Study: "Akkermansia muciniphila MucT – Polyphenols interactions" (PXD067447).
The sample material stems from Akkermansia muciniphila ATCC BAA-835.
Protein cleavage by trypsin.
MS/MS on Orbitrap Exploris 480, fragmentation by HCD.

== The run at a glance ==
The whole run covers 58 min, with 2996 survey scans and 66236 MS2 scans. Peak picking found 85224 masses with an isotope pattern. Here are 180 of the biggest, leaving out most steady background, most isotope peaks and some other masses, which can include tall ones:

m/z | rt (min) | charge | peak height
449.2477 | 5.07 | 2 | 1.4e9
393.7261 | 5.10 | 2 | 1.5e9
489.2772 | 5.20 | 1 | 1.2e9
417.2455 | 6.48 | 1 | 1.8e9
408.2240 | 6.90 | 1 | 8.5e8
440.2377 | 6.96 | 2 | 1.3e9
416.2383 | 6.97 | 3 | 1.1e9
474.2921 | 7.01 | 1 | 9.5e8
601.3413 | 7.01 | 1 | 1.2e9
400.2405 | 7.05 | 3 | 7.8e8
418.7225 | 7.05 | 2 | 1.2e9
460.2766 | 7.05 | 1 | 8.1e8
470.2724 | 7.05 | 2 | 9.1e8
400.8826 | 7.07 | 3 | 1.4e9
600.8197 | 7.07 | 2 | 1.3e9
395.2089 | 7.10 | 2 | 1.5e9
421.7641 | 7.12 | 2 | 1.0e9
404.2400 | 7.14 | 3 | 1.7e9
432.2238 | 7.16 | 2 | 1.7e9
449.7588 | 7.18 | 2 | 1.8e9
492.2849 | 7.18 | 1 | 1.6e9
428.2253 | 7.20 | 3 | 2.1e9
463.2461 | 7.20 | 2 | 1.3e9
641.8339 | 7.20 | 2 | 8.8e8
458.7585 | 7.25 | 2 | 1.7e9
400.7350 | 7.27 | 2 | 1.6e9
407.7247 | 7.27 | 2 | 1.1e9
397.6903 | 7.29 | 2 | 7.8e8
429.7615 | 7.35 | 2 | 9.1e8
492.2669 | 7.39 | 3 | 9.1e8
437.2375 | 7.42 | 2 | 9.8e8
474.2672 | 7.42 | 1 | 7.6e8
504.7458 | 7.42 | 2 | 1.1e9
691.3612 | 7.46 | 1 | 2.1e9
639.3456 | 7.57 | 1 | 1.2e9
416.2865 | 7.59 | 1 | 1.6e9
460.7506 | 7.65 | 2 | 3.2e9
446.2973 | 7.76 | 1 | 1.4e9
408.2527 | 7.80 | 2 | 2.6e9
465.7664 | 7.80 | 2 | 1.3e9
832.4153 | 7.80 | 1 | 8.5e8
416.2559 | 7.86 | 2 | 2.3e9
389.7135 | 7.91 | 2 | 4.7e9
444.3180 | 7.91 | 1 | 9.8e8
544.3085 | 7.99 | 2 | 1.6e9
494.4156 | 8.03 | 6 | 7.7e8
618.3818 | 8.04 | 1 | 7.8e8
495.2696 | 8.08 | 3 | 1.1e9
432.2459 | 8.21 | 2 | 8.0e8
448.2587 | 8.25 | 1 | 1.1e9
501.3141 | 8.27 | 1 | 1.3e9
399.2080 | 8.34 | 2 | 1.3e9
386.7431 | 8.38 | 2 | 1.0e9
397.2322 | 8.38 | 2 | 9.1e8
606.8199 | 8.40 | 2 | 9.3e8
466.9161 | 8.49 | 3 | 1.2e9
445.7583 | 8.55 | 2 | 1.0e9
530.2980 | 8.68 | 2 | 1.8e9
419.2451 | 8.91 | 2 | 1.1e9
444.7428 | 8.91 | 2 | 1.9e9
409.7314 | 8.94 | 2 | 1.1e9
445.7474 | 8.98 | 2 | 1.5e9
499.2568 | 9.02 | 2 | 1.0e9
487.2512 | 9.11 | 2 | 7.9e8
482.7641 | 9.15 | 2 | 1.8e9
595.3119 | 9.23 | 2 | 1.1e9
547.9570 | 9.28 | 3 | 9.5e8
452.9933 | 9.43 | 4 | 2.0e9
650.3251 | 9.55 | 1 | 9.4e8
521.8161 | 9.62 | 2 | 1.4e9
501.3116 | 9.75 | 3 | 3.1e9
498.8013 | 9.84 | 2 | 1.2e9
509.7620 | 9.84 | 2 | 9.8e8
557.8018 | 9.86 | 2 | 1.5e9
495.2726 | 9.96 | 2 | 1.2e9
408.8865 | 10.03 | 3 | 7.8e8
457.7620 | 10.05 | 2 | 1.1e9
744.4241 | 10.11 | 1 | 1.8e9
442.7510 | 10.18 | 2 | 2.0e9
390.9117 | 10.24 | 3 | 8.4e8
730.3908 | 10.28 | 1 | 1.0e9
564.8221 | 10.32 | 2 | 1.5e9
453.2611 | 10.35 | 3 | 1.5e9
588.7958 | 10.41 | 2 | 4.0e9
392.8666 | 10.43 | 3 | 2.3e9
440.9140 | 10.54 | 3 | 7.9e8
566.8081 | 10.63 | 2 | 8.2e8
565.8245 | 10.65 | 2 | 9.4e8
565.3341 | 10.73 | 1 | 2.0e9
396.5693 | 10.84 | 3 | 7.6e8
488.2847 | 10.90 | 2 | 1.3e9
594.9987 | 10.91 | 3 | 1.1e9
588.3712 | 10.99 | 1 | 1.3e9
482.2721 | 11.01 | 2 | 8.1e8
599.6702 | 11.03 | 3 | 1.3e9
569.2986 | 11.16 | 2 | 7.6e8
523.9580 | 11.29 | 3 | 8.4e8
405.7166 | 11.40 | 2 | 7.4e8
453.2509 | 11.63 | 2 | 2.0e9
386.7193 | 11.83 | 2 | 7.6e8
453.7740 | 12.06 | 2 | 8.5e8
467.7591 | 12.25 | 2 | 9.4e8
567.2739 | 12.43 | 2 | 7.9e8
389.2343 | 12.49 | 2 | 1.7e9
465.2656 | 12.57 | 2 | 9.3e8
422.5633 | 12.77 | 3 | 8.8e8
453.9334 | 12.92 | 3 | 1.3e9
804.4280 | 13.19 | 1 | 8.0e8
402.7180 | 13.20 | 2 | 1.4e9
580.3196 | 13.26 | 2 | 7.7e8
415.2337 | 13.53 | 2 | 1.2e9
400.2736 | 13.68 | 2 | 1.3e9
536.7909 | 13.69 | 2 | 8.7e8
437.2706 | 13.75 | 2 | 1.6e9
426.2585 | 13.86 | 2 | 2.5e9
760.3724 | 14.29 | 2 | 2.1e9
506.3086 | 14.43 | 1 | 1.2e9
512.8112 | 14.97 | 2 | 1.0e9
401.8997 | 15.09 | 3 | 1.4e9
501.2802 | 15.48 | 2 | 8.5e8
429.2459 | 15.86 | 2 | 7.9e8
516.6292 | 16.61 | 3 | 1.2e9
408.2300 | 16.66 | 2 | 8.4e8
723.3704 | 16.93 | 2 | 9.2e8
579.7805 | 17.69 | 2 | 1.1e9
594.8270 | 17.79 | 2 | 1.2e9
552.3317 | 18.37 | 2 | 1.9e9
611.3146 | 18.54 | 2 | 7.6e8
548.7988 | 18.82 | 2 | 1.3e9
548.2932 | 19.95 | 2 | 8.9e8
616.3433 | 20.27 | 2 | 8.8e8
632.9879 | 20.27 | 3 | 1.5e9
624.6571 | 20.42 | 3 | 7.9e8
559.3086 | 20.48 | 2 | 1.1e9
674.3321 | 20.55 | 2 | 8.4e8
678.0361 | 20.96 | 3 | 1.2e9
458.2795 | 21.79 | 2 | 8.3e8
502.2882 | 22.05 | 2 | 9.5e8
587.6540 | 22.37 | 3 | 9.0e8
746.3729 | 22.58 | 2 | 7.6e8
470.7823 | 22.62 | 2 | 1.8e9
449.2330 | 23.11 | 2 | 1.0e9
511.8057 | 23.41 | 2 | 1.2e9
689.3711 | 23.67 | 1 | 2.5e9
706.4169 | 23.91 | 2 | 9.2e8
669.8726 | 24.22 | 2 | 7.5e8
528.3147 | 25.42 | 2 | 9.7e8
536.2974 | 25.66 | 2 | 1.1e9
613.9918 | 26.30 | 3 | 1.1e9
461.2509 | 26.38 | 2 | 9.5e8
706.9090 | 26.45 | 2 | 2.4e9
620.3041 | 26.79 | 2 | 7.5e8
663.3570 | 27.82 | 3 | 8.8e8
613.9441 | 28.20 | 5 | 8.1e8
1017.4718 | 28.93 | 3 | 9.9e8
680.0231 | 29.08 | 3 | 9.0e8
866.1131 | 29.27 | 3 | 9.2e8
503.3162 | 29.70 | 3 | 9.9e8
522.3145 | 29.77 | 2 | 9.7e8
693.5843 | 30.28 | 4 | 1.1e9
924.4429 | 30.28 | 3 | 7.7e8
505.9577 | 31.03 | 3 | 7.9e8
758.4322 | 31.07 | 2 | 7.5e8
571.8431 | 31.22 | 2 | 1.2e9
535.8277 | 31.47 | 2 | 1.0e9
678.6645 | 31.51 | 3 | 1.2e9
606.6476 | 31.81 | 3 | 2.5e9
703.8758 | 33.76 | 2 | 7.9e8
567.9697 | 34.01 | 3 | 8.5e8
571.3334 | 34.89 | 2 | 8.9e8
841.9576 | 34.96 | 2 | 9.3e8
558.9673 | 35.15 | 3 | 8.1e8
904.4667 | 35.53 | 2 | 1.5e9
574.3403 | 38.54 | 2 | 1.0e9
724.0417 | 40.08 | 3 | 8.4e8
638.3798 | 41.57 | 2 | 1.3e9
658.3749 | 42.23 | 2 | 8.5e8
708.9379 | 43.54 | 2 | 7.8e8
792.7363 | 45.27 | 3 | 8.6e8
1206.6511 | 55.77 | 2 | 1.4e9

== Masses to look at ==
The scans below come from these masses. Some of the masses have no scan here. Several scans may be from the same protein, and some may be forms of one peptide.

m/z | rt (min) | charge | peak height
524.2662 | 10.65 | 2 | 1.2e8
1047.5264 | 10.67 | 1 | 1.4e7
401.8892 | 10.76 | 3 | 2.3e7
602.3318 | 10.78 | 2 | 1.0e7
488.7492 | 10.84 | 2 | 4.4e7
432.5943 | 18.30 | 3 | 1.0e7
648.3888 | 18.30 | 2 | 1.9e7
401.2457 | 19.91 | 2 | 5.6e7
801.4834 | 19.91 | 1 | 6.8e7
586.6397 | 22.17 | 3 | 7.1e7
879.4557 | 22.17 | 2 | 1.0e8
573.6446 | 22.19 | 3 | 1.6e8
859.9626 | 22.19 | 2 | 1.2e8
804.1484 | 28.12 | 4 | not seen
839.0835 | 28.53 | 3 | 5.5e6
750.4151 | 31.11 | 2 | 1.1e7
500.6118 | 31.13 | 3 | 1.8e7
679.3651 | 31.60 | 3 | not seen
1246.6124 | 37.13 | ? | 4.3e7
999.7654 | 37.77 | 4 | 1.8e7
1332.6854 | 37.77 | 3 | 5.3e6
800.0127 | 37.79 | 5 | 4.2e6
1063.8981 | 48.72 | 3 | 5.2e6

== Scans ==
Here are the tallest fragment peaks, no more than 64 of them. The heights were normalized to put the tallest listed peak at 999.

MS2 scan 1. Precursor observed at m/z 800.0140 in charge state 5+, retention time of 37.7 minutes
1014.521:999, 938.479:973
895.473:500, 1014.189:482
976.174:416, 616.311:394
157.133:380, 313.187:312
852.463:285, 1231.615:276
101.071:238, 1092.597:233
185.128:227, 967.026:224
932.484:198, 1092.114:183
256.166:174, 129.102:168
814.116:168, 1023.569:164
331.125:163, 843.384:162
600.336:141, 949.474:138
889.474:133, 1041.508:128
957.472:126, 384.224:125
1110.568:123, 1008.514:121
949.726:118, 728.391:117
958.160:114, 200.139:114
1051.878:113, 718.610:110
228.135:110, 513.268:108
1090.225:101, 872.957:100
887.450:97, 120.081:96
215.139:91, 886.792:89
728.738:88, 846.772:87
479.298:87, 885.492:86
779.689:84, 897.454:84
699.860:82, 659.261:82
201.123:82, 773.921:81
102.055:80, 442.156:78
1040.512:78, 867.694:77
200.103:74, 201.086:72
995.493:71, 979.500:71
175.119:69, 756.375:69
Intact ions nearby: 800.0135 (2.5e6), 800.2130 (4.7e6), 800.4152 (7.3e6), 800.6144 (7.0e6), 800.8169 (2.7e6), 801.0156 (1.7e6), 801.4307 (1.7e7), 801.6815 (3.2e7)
Fragment annotation: 175.12 = y1, 479.30 = y8^2, 885.49 = y16^2, 967.03 = y17^2, 1023.57 = y18^2, 1092.11 = y19^2, 728.39 = y19^3, 814.12 = y22^3, 852.46 = y23^3, 895.47 = y24^3, 938.48 = y25^3, 976.17 = y26^3, 1014.19 = y27^3, 1051.88 = y28^3, 1090.23 = y29^3, 185.13 = b2, 313.19 = b3, 384.22 = b4, 513.27 = b5, 843.38 = b9, 600.34 = y5-NH3, 157.13 = a2, 200.10 = int. QA, 200.14 = int. AK, 201.09 = int. AE, 201.12 = int. TV, 228.14 = int. IN, 331.13 = int. SGAD, 101.07 = immonium Q, 102.06 = immonium E, 1014.52 = y27^3 13C
Call: AIQAESGADINIEEDGTVHIYAAKQEGLDRALELVTR
Est. probability: 0.99

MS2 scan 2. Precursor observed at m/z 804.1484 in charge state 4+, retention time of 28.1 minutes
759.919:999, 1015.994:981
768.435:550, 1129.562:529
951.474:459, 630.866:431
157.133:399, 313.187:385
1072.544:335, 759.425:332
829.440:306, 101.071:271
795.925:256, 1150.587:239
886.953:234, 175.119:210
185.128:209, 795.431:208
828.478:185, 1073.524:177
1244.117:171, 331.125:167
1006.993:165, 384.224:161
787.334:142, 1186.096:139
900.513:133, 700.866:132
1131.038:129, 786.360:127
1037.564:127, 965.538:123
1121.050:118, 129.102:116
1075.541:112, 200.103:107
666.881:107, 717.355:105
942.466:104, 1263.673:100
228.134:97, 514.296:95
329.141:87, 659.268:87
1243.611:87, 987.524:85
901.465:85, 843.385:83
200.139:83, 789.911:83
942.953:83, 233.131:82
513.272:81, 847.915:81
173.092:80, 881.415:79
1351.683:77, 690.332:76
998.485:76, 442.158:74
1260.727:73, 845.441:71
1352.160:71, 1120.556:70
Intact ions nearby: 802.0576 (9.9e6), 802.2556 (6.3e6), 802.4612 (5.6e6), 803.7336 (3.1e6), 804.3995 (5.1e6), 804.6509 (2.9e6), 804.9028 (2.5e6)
Against scan 1, this peptide measures about 782.47 Da lighter. Shared peaks include that scan's b2, b3, b4, b5, b9 and y1. Moved by the same mass, divided by the ion's charge: scan 1's y19^2 to 700.87 (y12^2 here).
Fragment annotation: 175.12 = y1, 717.36 = y6, 845.44 = y7, 987.52 = y9, 1150.59 = y10, 1263.67 = y11, 700.87 = y12^2, 829.44 = y15^2, 886.95 = y16^2, 951.47 = y17^2, 1015.99 = y18^2, 1072.54 = y19^2, 1129.56 = y20^2, 1186.10 = y21^2, 1243.61 = y22^2, 185.13 = b2, 313.19 = b3, 384.22 = b4, 513.27 = b5, 843.39 = b9, 942.47 = y17-H2O^2, 942.95 = y17-NH3^2, 1006.99 = y18-H2O^2, 1120.56 = y20-H2O^2, 1121.05 = y20-NH3^2, 157.13 = a2, 200.10 = int. QA, 200.14 = int. AK, 228.13 = int. IN, 331.13 = int. SGAD, 101.07 = immonium Q, 1244.12 = y22^2 13C
Call: AIQAESGADINIEEDGTVHIYAAKQEGLDR
Est. probability: 0.99

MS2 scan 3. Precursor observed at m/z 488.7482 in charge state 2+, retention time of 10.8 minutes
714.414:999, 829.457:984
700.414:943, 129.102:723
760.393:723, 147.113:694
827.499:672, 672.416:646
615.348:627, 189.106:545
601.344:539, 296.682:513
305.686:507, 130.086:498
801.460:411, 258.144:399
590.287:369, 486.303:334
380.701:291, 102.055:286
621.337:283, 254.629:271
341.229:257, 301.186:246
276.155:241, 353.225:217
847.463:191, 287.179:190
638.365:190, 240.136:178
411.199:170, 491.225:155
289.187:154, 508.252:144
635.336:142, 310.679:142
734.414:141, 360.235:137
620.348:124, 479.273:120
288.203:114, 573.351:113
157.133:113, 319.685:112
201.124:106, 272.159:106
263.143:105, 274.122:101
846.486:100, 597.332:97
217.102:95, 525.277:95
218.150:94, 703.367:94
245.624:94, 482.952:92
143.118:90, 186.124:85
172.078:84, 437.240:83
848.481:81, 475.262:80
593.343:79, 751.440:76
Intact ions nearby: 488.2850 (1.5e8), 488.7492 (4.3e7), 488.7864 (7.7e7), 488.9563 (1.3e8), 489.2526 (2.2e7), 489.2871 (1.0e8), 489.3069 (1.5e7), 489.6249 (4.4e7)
Fragment annotation: 360.24 = y3, 475.26 = y4, 590.29 = y5, 703.37 = y6, 760.39 = y7, 380.70 = y7^2, 437.24 = y8^2, 217.10 = b2, 274.12 = b3, 189.11 = a2
Call: CIGIDDKGR
Est. probability: 0.90
Probable second peptide in the scan: QGKNPLIVEGKGPK, 3+, precursor 488.96. Ions: 147.11 = y1, 301.19 = y3, 486.30 = y5, 525.28 = b5, 615.35 = y6, 638.37 = b6, 714.41 = y7, 751.44 = b7, 827.50 = y8

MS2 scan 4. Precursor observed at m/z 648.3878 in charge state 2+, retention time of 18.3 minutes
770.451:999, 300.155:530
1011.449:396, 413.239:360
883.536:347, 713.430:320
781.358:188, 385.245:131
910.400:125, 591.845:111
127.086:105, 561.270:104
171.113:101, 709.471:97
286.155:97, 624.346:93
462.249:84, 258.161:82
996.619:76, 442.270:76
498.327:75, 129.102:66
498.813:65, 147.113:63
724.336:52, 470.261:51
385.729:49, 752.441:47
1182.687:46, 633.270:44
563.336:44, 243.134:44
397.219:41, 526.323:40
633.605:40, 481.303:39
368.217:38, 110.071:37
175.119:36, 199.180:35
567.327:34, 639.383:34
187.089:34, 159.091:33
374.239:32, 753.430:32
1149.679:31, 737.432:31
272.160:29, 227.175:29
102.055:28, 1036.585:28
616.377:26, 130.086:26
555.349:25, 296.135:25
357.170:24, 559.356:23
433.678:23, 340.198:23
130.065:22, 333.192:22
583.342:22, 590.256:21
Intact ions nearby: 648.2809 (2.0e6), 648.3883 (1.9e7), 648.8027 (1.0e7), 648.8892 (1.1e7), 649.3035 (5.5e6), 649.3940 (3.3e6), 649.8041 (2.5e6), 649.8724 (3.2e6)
Fragment annotation: 147.11 = y1, 374.24 = y3, 559.36 = y5, 616.38 = y6, 713.43 = y7, 770.45 = y8, 385.73 = y8^2, 883.54 = y9, 442.27 = y9^2, 996.62 = y10, 498.81 = y10^2, 563.34 = y11^2, 1182.69 = y12, 591.85 = y12^2, 171.11 = b2, 300.16 = b3, 413.24 = b4, 526.32 = b5, 583.34 = b6, 1036.59 = b11, 129.10 = y1-H2O, 130.09 = y1-NH3, 753.43 = y8-NH3, 272.16 = a3, 385.25 = a4, 498.33 = a5, 555.35 = a6, 639.38 = parent-H2O^2, 199.18 = int. LI-CO, 227.18 = int. LI, 243.13 = int. EL, 340.20 = int. PGGK, 567.33 = int. PGGKNI, 102.06 = immonium E
Call: IGELIGPGGKNIK
Est. probability: 0.99
Probable second peptide in the scan: VWTEGYGTGNGR, 2+, precursor 648.80. Ions: 175.12 = y1, 286.16 = b2, 561.27 = y6, 724.34 = y7, 781.36 = y8, 910.40 = y9, 1011.45 = y10

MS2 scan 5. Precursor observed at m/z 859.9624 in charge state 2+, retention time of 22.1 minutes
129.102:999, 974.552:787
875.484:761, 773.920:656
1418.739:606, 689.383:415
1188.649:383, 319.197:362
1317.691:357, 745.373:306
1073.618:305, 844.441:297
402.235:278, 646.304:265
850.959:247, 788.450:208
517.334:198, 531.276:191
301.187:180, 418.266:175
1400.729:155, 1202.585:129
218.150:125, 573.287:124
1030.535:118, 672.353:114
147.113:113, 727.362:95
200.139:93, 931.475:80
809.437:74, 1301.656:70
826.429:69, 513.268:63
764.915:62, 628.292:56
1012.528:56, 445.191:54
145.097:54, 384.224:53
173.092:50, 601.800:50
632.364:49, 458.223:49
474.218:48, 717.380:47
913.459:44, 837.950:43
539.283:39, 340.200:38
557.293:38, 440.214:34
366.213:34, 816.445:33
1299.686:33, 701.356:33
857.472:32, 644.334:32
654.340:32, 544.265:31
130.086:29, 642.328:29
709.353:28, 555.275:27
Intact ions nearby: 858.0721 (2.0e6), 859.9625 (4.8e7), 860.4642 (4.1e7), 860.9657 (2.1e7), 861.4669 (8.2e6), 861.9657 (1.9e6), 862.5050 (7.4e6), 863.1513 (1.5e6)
Fragment annotation: 147.11 = y1, 218.15 = y2, 319.20 = y3, 418.27 = y4, 517.33 = y5, 632.36 = y6, 689.38 = y7, 788.45 = y8, 875.48 = y9, 974.55 = y10, 1073.62 = y11, 1188.65 = y12, 1317.69 = y13, 1418.74 = y14, 773.92 = y15^2, 809.44 = y16^2, 173.09 = b2, 301.19 = b3, 402.24 = b4, 531.28 = b5, 646.30 = b6, 745.37 = b7, 844.44 = b8, 931.48 = b9, 1030.54 = b10, 1202.59 = b12, 601.80 = b12^2, 1301.66 = b13, 1400.73 = b14, 129.10 = y1-H2O, 130.09 = y1-NH3, 200.14 = y2-H2O, 672.35 = y7-NH3, 857.47 = y9-H2O, 1299.69 = y13-H2O, 701.36 = y14-NH3^2, 764.92 = y15-H2O^2, 384.22 = b4-H2O, 513.27 = b5-H2O, 628.29 = b6-H2O, 727.36 = b7-H2O, 826.43 = b8-H2O, 913.46 = b9-H2O, 1012.53 = b10-H2O, 642.33 = b13-H2O^2, 145.10 = a2, 717.38 = a7, 816.45 = a8, 850.96 = parent-H2O^2, 445.19 = int. TEDV, 474.22 = int. KTED
Call: TAKTEDVVSVGDVVTAK
Est. probability: 0.99

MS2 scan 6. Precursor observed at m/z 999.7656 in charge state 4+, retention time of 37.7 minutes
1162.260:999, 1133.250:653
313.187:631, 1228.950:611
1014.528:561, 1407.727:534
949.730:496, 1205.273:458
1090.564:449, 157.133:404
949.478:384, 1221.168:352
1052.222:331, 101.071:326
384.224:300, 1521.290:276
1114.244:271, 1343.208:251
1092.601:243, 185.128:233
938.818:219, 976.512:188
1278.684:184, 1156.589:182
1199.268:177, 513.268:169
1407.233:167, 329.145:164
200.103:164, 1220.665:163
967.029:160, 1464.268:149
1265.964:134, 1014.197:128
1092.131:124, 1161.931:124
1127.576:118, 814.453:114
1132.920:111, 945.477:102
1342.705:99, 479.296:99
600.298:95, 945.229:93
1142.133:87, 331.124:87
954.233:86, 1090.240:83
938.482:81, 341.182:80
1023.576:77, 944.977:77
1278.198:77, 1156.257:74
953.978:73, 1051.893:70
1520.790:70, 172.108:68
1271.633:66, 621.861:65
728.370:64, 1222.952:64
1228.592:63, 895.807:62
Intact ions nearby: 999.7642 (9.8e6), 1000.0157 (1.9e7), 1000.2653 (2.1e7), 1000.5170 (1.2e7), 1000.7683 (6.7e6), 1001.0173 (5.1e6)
The same neutral mass as scan 1, in a different charge state and at about the same time. Shared peaks include scan 1's b5, y8^2, y17^2, y18^2, y25^3, y27^3, y28^3 and y29^3.
Fragment annotation: 479.30 = y8^2, 621.86 = y11^2, 814.45 = y14^2, 967.03 = y17^2, 1023.58 = y18^2, 1220.67 = y22^2, 1278.20 = y23^2, 1342.71 = y24^2, 1407.23 = y25^2, 938.48 = y25^3, 1520.79 = y27^2, 1014.20 = y27^3, 1051.89 = y28^3, 1090.24 = y29^3, 1132.92 = y31^3, 1161.93 = y32^3, 185.13 = b2, 313.19 = b3, 384.22 = b4, 513.27 = b5, 600.30 = b6, 157.13 = a2, 329.15 = int. QAE, 331.12 = int. SGAD, 101.07 = immonium Q, 938.82 = y25^3 13C, 1221.17 = y22^2 13C, 1343.21 = y24^2 13C, 1407.73 = y25^2 13C
Call: AIQAESGADINIEEDGTVHIYAAKQEGLDRALELVTR
Est. probability: 0.90

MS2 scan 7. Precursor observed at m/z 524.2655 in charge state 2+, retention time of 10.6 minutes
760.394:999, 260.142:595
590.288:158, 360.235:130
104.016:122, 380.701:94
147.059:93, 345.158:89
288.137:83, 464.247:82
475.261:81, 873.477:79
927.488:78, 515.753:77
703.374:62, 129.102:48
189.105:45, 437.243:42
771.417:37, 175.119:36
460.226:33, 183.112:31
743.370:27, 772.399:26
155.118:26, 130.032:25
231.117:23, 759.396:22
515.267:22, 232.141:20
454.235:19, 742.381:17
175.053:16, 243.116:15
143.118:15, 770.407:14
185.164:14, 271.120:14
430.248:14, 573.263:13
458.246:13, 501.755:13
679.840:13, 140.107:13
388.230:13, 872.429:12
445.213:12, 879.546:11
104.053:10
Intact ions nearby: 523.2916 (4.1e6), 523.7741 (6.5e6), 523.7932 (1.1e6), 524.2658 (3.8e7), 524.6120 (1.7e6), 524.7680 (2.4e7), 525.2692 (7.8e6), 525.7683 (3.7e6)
Against scan 3, the neutral mass is about 71.03 Da heavier. Recurring here: scan 3's y3, y4, y5, y6, y7, y7^2 and y8^2. Shifted by that mass: scan 3's b2 to 288.14, b3 to 345.16.
Fragment annotation: 175.12 = y1, 232.14 = y2, 360.24 = y3, 475.26 = y4, 590.29 = y5, 703.37 = y6, 760.39 = y7, 380.70 = y7^2, 873.48 = y8, 437.24 = y8^2, 288.14 = b2, 345.16 = b3, 458.25 = b4, 573.26 = b5, 742.38 = y7-H2O, 743.37 = y7-NH3, 147.06 = a1, 260.14 = a2, 430.25 = a4, 515.75 = parent-NH3^2
Call: C(pam)IGIDDKGR
Est. probability: 0.90

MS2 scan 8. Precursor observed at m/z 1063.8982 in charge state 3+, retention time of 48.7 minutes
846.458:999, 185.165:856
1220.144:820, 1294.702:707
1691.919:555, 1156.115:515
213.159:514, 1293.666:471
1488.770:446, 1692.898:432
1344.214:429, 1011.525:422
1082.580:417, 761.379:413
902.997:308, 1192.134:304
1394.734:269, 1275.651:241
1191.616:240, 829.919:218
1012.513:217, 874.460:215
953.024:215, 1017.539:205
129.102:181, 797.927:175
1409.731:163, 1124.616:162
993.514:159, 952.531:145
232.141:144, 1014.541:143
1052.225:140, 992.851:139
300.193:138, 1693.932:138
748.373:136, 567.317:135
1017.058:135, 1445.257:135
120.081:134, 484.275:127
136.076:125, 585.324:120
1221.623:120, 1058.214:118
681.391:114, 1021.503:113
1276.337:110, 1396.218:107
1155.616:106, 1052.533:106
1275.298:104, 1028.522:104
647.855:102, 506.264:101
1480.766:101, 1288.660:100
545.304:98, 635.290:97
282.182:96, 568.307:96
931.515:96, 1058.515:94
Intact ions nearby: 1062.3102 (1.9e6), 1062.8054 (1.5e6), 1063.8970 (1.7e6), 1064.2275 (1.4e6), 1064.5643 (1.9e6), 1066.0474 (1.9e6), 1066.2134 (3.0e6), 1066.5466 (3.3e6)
Fragment annotation: 232.14 = y2, 545.30 = y5, 761.38 = y7, 874.46 = y8, 1011.53 = y9, 506.26 = y9^2, 1124.62 = y10, 1294.70 = y12, 647.86 = y12^2, 1409.73 = y13, 797.93 = y15^2, 1691.92 = y16, 846.46 = y16^2, 903.00 = y17^2, 952.53 = y18^2, 1017.06 = y19^2, 1082.58 = y20^2, 1156.12 = y21^2, 1191.62 = y22^2, 1220.14 = y23^2, 1293.67 = y24^2, 1344.21 = y25^2, 1394.73 = y26^2, 1445.26 = y27^2, 1488.77 = y28^2, 213.16 = b2, 300.19 = b3, 993.51 = y9-H2O, 282.18 = b3-H2O, 484.28 = b5-H2O, 585.32 = b6-H2O, 185.17 = a2, 568.31 = int. PGKDGL, 120.08 = immonium F
Call: IVSTTTFGAFMEVLPGKDGLIHISELAEGR with an M+1 precursor
Est. probability: 0.99

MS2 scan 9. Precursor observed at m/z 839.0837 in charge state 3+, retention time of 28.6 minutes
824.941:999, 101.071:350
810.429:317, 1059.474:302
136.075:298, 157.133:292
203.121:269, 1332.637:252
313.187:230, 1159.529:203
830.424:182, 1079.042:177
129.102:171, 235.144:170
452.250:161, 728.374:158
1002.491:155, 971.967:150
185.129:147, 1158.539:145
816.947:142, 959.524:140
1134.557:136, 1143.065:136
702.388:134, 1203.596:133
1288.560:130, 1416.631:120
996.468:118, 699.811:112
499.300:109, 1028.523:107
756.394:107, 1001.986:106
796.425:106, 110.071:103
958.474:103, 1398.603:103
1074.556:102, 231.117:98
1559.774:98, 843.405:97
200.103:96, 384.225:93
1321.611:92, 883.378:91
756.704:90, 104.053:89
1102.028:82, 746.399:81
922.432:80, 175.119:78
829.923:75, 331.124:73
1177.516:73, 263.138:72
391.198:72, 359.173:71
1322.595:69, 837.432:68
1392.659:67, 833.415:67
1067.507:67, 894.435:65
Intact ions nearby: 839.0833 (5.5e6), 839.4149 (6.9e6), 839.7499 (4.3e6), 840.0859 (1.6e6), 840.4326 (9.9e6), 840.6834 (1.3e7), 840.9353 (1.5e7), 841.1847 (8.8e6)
Compared with scan 2, the neutral mass is about 698.34 Da lighter. The peaks in common include scan 2's b2, b3 and b4. Shifted by that mass, divided by the ion's charge: that scan's y10 to 452.25 (y4 here), y22^2 to 894.44 (y16^2 here).
Fragment annotation: 452.25 = y4, 702.39 = y6, 959.52 = y9, 1074.56 = y10, 1203.60 = y11, 1332.64 = y12, 1559.77 = y14, 894.44 = y16^2, 958.47 = y18^2, 1001.99 = y19^2, 1102.03 = y21^2, 185.13 = b2, 313.19 = b3, 384.23 = b4, 129.10 = y1-H2O, 157.13 = a2, 833.42 = parent-NH3^3, 331.12 = int. SGAD, 101.07 = immonium Q, 110.07 = immonium H, 136.08 = immonium Y, 1002.49 = y19^2 13C
Call: AIQAESGADINIEEDGTVHIYAAK
Est. probability: 0.99
Probable second peptide in the scan: YVQEYLDREDSYV, 2+, precursor 839.88. Ions: 263.14 = b2, 391.20 = b3, 883.38 = y7, 996.47 = y8, 1159.53 = y9, 1288.56 = y10, 1416.63 = y11

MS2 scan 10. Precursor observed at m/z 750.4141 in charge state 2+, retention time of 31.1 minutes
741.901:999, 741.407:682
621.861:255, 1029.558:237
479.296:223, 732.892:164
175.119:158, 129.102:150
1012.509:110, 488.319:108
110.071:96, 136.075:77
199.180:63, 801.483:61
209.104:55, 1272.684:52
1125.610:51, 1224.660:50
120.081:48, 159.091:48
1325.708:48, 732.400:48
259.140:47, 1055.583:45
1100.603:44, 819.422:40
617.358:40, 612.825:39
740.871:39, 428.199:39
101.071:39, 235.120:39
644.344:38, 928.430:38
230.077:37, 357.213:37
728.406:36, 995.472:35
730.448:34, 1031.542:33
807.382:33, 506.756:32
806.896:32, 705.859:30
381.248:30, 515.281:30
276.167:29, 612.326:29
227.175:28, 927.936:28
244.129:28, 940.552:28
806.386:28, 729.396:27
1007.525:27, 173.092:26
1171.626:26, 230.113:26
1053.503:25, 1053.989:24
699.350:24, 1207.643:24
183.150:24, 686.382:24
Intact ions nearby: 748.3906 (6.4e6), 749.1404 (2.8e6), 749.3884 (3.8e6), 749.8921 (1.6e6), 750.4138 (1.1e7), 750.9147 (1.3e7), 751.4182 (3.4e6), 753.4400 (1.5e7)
Fragment annotation: 175.12 = y1, 276.17 = y2, 488.32 = y4, 617.36 = y5, 730.45 = y6, 801.48 = y7, 479.30 = y8^2, 621.86 = y11^2, 686.38 = y12^2, 699.35 = b6, 1012.51 = b9, 506.76 = b9^2, 1224.66 = b11, 1325.71 = b12, 259.14 = y2-NH3, 357.21 = y6-NH3^2, 940.55 = y8-NH3, 1055.58 = y9-NH3, 995.47 = b9-NH3, 1207.64 = b11-NH3, 101.07 = a1, 230.11 = a2, 741.41 = parent-H2O^2, 741.90 = parent-NH3^2
Call: QEGLDRALELVTR
Est. probability: 0.99
Probable second peptide in the scan: LITAAPITTIEEAR, 2+, precursor 749.93. Ions: 227.18 = b2, 819.42 = y7, 1029.56 = y9, 1100.60 = y10, 1171.63 = y11, 1272.68 = y12

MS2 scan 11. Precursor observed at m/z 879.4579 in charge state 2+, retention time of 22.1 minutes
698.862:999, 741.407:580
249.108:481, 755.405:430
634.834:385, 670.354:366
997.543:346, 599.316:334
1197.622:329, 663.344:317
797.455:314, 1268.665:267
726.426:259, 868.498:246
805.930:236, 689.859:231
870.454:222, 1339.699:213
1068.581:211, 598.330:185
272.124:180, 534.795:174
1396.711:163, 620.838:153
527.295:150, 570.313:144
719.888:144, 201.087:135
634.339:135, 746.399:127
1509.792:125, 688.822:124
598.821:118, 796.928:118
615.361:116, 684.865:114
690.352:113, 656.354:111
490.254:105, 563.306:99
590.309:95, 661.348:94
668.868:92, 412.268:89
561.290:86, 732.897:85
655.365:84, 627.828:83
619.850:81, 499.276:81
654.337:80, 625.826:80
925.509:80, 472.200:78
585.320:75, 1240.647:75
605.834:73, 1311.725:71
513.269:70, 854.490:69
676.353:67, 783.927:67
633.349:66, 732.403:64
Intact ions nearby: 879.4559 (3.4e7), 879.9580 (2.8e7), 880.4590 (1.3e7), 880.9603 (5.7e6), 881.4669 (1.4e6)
Fragment annotation: 249.11 = y2, 490.25 = y5, 561.29 = y6, 412.27 = b4, 527.30 = b5, 598.33 = b6, 726.43 = b7, 868.50 = b9, 997.54 = b10, 499.28 = b10^2, 1068.58 = b11, 534.80 = b11^2, 1197.62 = b12, 599.32 = b12^2, 1268.67 = b13, 634.83 = b13^2, 1339.70 = b14, 670.35 = b14^2, 1396.71 = b15, 698.86 = b15^2, 1509.79 = b16, 755.41 = b16^2, 805.93 = b17^2, 590.31 = b12-H2O^2, 625.83 = b13-H2O^2, 661.35 = b14-H2O^2, 689.86 = b15-H2O^2, 690.35 = b15-NH3^2, 746.40 = b16-H2O^2, 796.93 = b17-H2O^2, 870.45 = parent-H2O^2, 201.09 = int. AE, 272.12 = int. AAE
Call: AALRDAKAAEAEAAGITE
Est. probability: 0.99

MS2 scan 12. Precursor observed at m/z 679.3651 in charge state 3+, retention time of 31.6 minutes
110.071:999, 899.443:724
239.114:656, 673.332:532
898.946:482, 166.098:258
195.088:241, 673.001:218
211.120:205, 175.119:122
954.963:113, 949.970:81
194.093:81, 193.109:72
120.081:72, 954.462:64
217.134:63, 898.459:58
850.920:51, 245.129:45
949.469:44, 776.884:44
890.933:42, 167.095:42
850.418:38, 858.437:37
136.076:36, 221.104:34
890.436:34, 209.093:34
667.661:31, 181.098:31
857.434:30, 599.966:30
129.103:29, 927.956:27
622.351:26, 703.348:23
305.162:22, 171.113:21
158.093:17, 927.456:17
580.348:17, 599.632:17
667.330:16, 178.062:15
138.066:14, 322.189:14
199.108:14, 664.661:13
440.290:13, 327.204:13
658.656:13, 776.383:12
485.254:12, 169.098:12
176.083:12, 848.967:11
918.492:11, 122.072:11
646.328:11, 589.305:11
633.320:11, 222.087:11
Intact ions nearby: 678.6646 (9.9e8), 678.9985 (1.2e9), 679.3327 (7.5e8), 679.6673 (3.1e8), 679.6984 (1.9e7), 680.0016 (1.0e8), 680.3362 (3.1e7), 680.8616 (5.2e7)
Fragment annotation: no assignments
Call: unidentified

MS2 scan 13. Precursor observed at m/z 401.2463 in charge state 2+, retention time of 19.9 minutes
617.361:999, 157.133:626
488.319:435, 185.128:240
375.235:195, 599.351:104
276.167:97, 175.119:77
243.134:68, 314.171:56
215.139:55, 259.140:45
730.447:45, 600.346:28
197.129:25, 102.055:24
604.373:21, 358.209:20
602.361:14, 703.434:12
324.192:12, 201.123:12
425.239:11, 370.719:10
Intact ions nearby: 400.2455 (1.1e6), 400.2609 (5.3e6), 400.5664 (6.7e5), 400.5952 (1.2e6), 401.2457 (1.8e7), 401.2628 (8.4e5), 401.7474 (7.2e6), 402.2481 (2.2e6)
Relative to scan 10, the neutral mass is about 698.34 Da lighter. Shared peaks include scan 10's y1, y2, y4, y5 and y6. Moved by the same mass: that scan's b9 to 314.17 (b3 here).
Fragment annotation: 175.12 = y1, 276.17 = y2, 375.24 = y3, 488.32 = y4, 617.36 = y5, 730.45 = y6, 185.13 = b2, 314.17 = b3, 259.14 = y2-NH3, 358.21 = y3-NH3, 599.35 = y5-H2O, 157.13 = a2, 201.12 = int. VT, 215.14 = int. LE-CO, 243.13 = int. LE, 102.06 = immonium E
Call: ALELVTR
Est. probability: 0.99

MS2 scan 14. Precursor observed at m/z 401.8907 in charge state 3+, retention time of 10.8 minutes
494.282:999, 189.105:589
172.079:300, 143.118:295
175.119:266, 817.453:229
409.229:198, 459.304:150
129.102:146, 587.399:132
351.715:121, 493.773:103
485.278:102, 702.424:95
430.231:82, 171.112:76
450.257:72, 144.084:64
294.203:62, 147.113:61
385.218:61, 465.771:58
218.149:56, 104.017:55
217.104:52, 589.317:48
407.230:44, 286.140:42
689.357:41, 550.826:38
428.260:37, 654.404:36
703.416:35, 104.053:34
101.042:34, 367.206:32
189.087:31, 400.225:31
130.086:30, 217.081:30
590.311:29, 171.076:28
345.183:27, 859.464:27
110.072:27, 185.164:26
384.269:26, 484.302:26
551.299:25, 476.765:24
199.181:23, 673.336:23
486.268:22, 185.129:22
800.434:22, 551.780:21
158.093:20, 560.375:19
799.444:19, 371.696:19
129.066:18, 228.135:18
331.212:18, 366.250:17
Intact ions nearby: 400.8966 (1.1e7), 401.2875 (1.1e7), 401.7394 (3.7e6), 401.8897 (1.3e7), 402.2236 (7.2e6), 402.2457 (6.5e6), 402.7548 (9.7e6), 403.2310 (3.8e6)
Relative to scan 3, this peptide measures about 227.17 Da heavier. Moved by the same mass, divided by the ion's charge: scan 3's y3 to 587.40 (y5 here), y4 to 702.42 (y6 here), y5 to 817.45 (y7 here), y7^2 to 494.28 (y9^2 here), y8^2 to 550.83 (y10^2 here).
Fragment annotation: 147.11 = y1, 459.30 = y4, 587.40 = y5, 294.20 = y5^2, 702.42 = y6, 351.72 = y6^2, 817.45 = y7, 409.23 = y7^2, 465.77 = y8^2, 494.28 = y9^2, 550.83 = y10^2, 129.10 = y1-H2O, 130.09 = y1-NH3, 384.27 = y3-H2O, 799.44 = y7-H2O, 400.23 = y7-H2O^2, 485.28 = y9-H2O^2, 189.11 = a2, 143.12 = int. IG-CO, 171.11 = int. IG, 286.14 = int. GID
Call: CIGIDDKGRVK
Est. probability: 0.99

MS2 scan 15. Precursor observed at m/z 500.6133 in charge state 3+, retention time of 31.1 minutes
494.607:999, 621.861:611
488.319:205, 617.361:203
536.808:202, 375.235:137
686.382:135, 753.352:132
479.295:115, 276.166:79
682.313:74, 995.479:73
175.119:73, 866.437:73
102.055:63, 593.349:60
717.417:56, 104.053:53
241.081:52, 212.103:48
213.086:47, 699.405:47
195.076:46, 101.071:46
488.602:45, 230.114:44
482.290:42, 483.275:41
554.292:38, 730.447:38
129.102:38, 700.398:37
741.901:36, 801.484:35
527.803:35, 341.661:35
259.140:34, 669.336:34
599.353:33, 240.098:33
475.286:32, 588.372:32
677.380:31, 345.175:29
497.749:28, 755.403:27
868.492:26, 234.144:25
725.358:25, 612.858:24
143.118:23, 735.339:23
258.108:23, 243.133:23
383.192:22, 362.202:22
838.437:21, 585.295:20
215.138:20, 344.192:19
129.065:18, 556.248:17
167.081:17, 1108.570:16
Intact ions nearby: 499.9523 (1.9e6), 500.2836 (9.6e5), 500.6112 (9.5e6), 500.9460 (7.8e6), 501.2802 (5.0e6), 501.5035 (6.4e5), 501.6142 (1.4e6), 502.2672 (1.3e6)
The same neutral mass as scan 10, in a different charge state and at about the same time. Recurring here: scan 10's y2, y4, y5, y6, y7, y8^2, y11^2 and y12^2.
Fragment annotation: 175.12 = y1, 276.17 = y2, 375.24 = y3, 488.32 = y4, 617.36 = y5, 730.45 = y6, 801.48 = y7, 479.30 = y8^2, 536.81 = y9^2, 593.35 = y10^2, 621.86 = y11^2, 686.38 = y12^2, 258.11 = b2, 259.14 = y2-NH3, 599.35 = y5-H2O, 527.80 = y9-H2O^2, 612.86 = y11-H2O^2, 677.38 = y12-H2O^2, 240.10 = b2-H2O, 241.08 = b2-NH3, 682.31 = b6-NH3, 341.66 = b6-NH3^2, 753.35 = b7-NH3, 866.44 = b8-NH3, 995.48 = b9-NH3, 497.75 = b9-H2O^2, 1108.57 = b10-NH3, 554.29 = b10-H2O^2, 101.07 = a1, 230.11 = a2, 494.61 = parent-H2O^3, 215.14 = int. LE-CO, 243.13 = int. LE, 102.06 = immonium E
Call: QEGLDRALELVTR
Est. probability: 0.99

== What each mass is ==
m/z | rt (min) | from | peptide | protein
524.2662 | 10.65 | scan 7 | C(pam)IGIDDKGR | pnp
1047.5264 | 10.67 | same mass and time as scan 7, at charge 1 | C(pam)IGIDDKGR | pnp
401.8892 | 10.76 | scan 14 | CIGIDDKGRVK | pnp
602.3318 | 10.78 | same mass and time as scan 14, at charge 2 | CIGIDDKGRVK | pnp
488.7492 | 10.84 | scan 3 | CIGIDDKGR | pnp
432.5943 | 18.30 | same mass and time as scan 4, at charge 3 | IGELIGPGGKNIK | pnp
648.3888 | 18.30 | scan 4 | IGELIGPGGKNIK | pnp
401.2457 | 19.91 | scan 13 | ALELVTR | pnp
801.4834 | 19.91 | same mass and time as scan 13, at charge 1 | ALELVTR | pnp
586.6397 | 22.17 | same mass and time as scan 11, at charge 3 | AALRDAKAAEAEAAGITE | pnp
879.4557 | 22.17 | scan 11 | AALRDAKAAEAEAAGITE | pnp
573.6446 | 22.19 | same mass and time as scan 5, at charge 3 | TAKTEDVVSVGDVVTAK | pnp
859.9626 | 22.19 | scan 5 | TAKTEDVVSVGDVVTAK | pnp
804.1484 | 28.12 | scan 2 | AIQAESGADINIEEDGTVHIYAAKQEGLDR | pnp
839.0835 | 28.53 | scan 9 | AIQAESGADINIEEDGTVHIYAAK | pnp
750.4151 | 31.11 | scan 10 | QEGLDRALELVTR | pnp
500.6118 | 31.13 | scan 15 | QEGLDRALELVTR | pnp
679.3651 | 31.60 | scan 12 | no label | -
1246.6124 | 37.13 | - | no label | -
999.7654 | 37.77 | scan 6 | AIQAESGADINIEEDGTVHIYAAKQEGLDRALELVTR | pnp
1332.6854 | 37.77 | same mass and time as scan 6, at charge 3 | AIQAESGADINIEEDGTVHIYAAKQEGLDRALELVTR | pnp
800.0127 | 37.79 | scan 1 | AIQAESGADINIEEDGTVHIYAAKQEGLDRALELVTR | pnp
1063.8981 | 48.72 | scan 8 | IVSTTTFGAFMEVLPGKDGLIHISELAEGR with an M+1 precursor | pnp

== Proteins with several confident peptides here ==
- Scans 1, 2, 3, 4, 5, 6, 7, 8, 9, 10, 11, 13, 14 and 15: 11 peptides of Polyribonucleotide nucleotidyltransferase (pnp, B2UNA9). These scans cover residues 571-620, 635-692 and 697-714 of its 714 residues.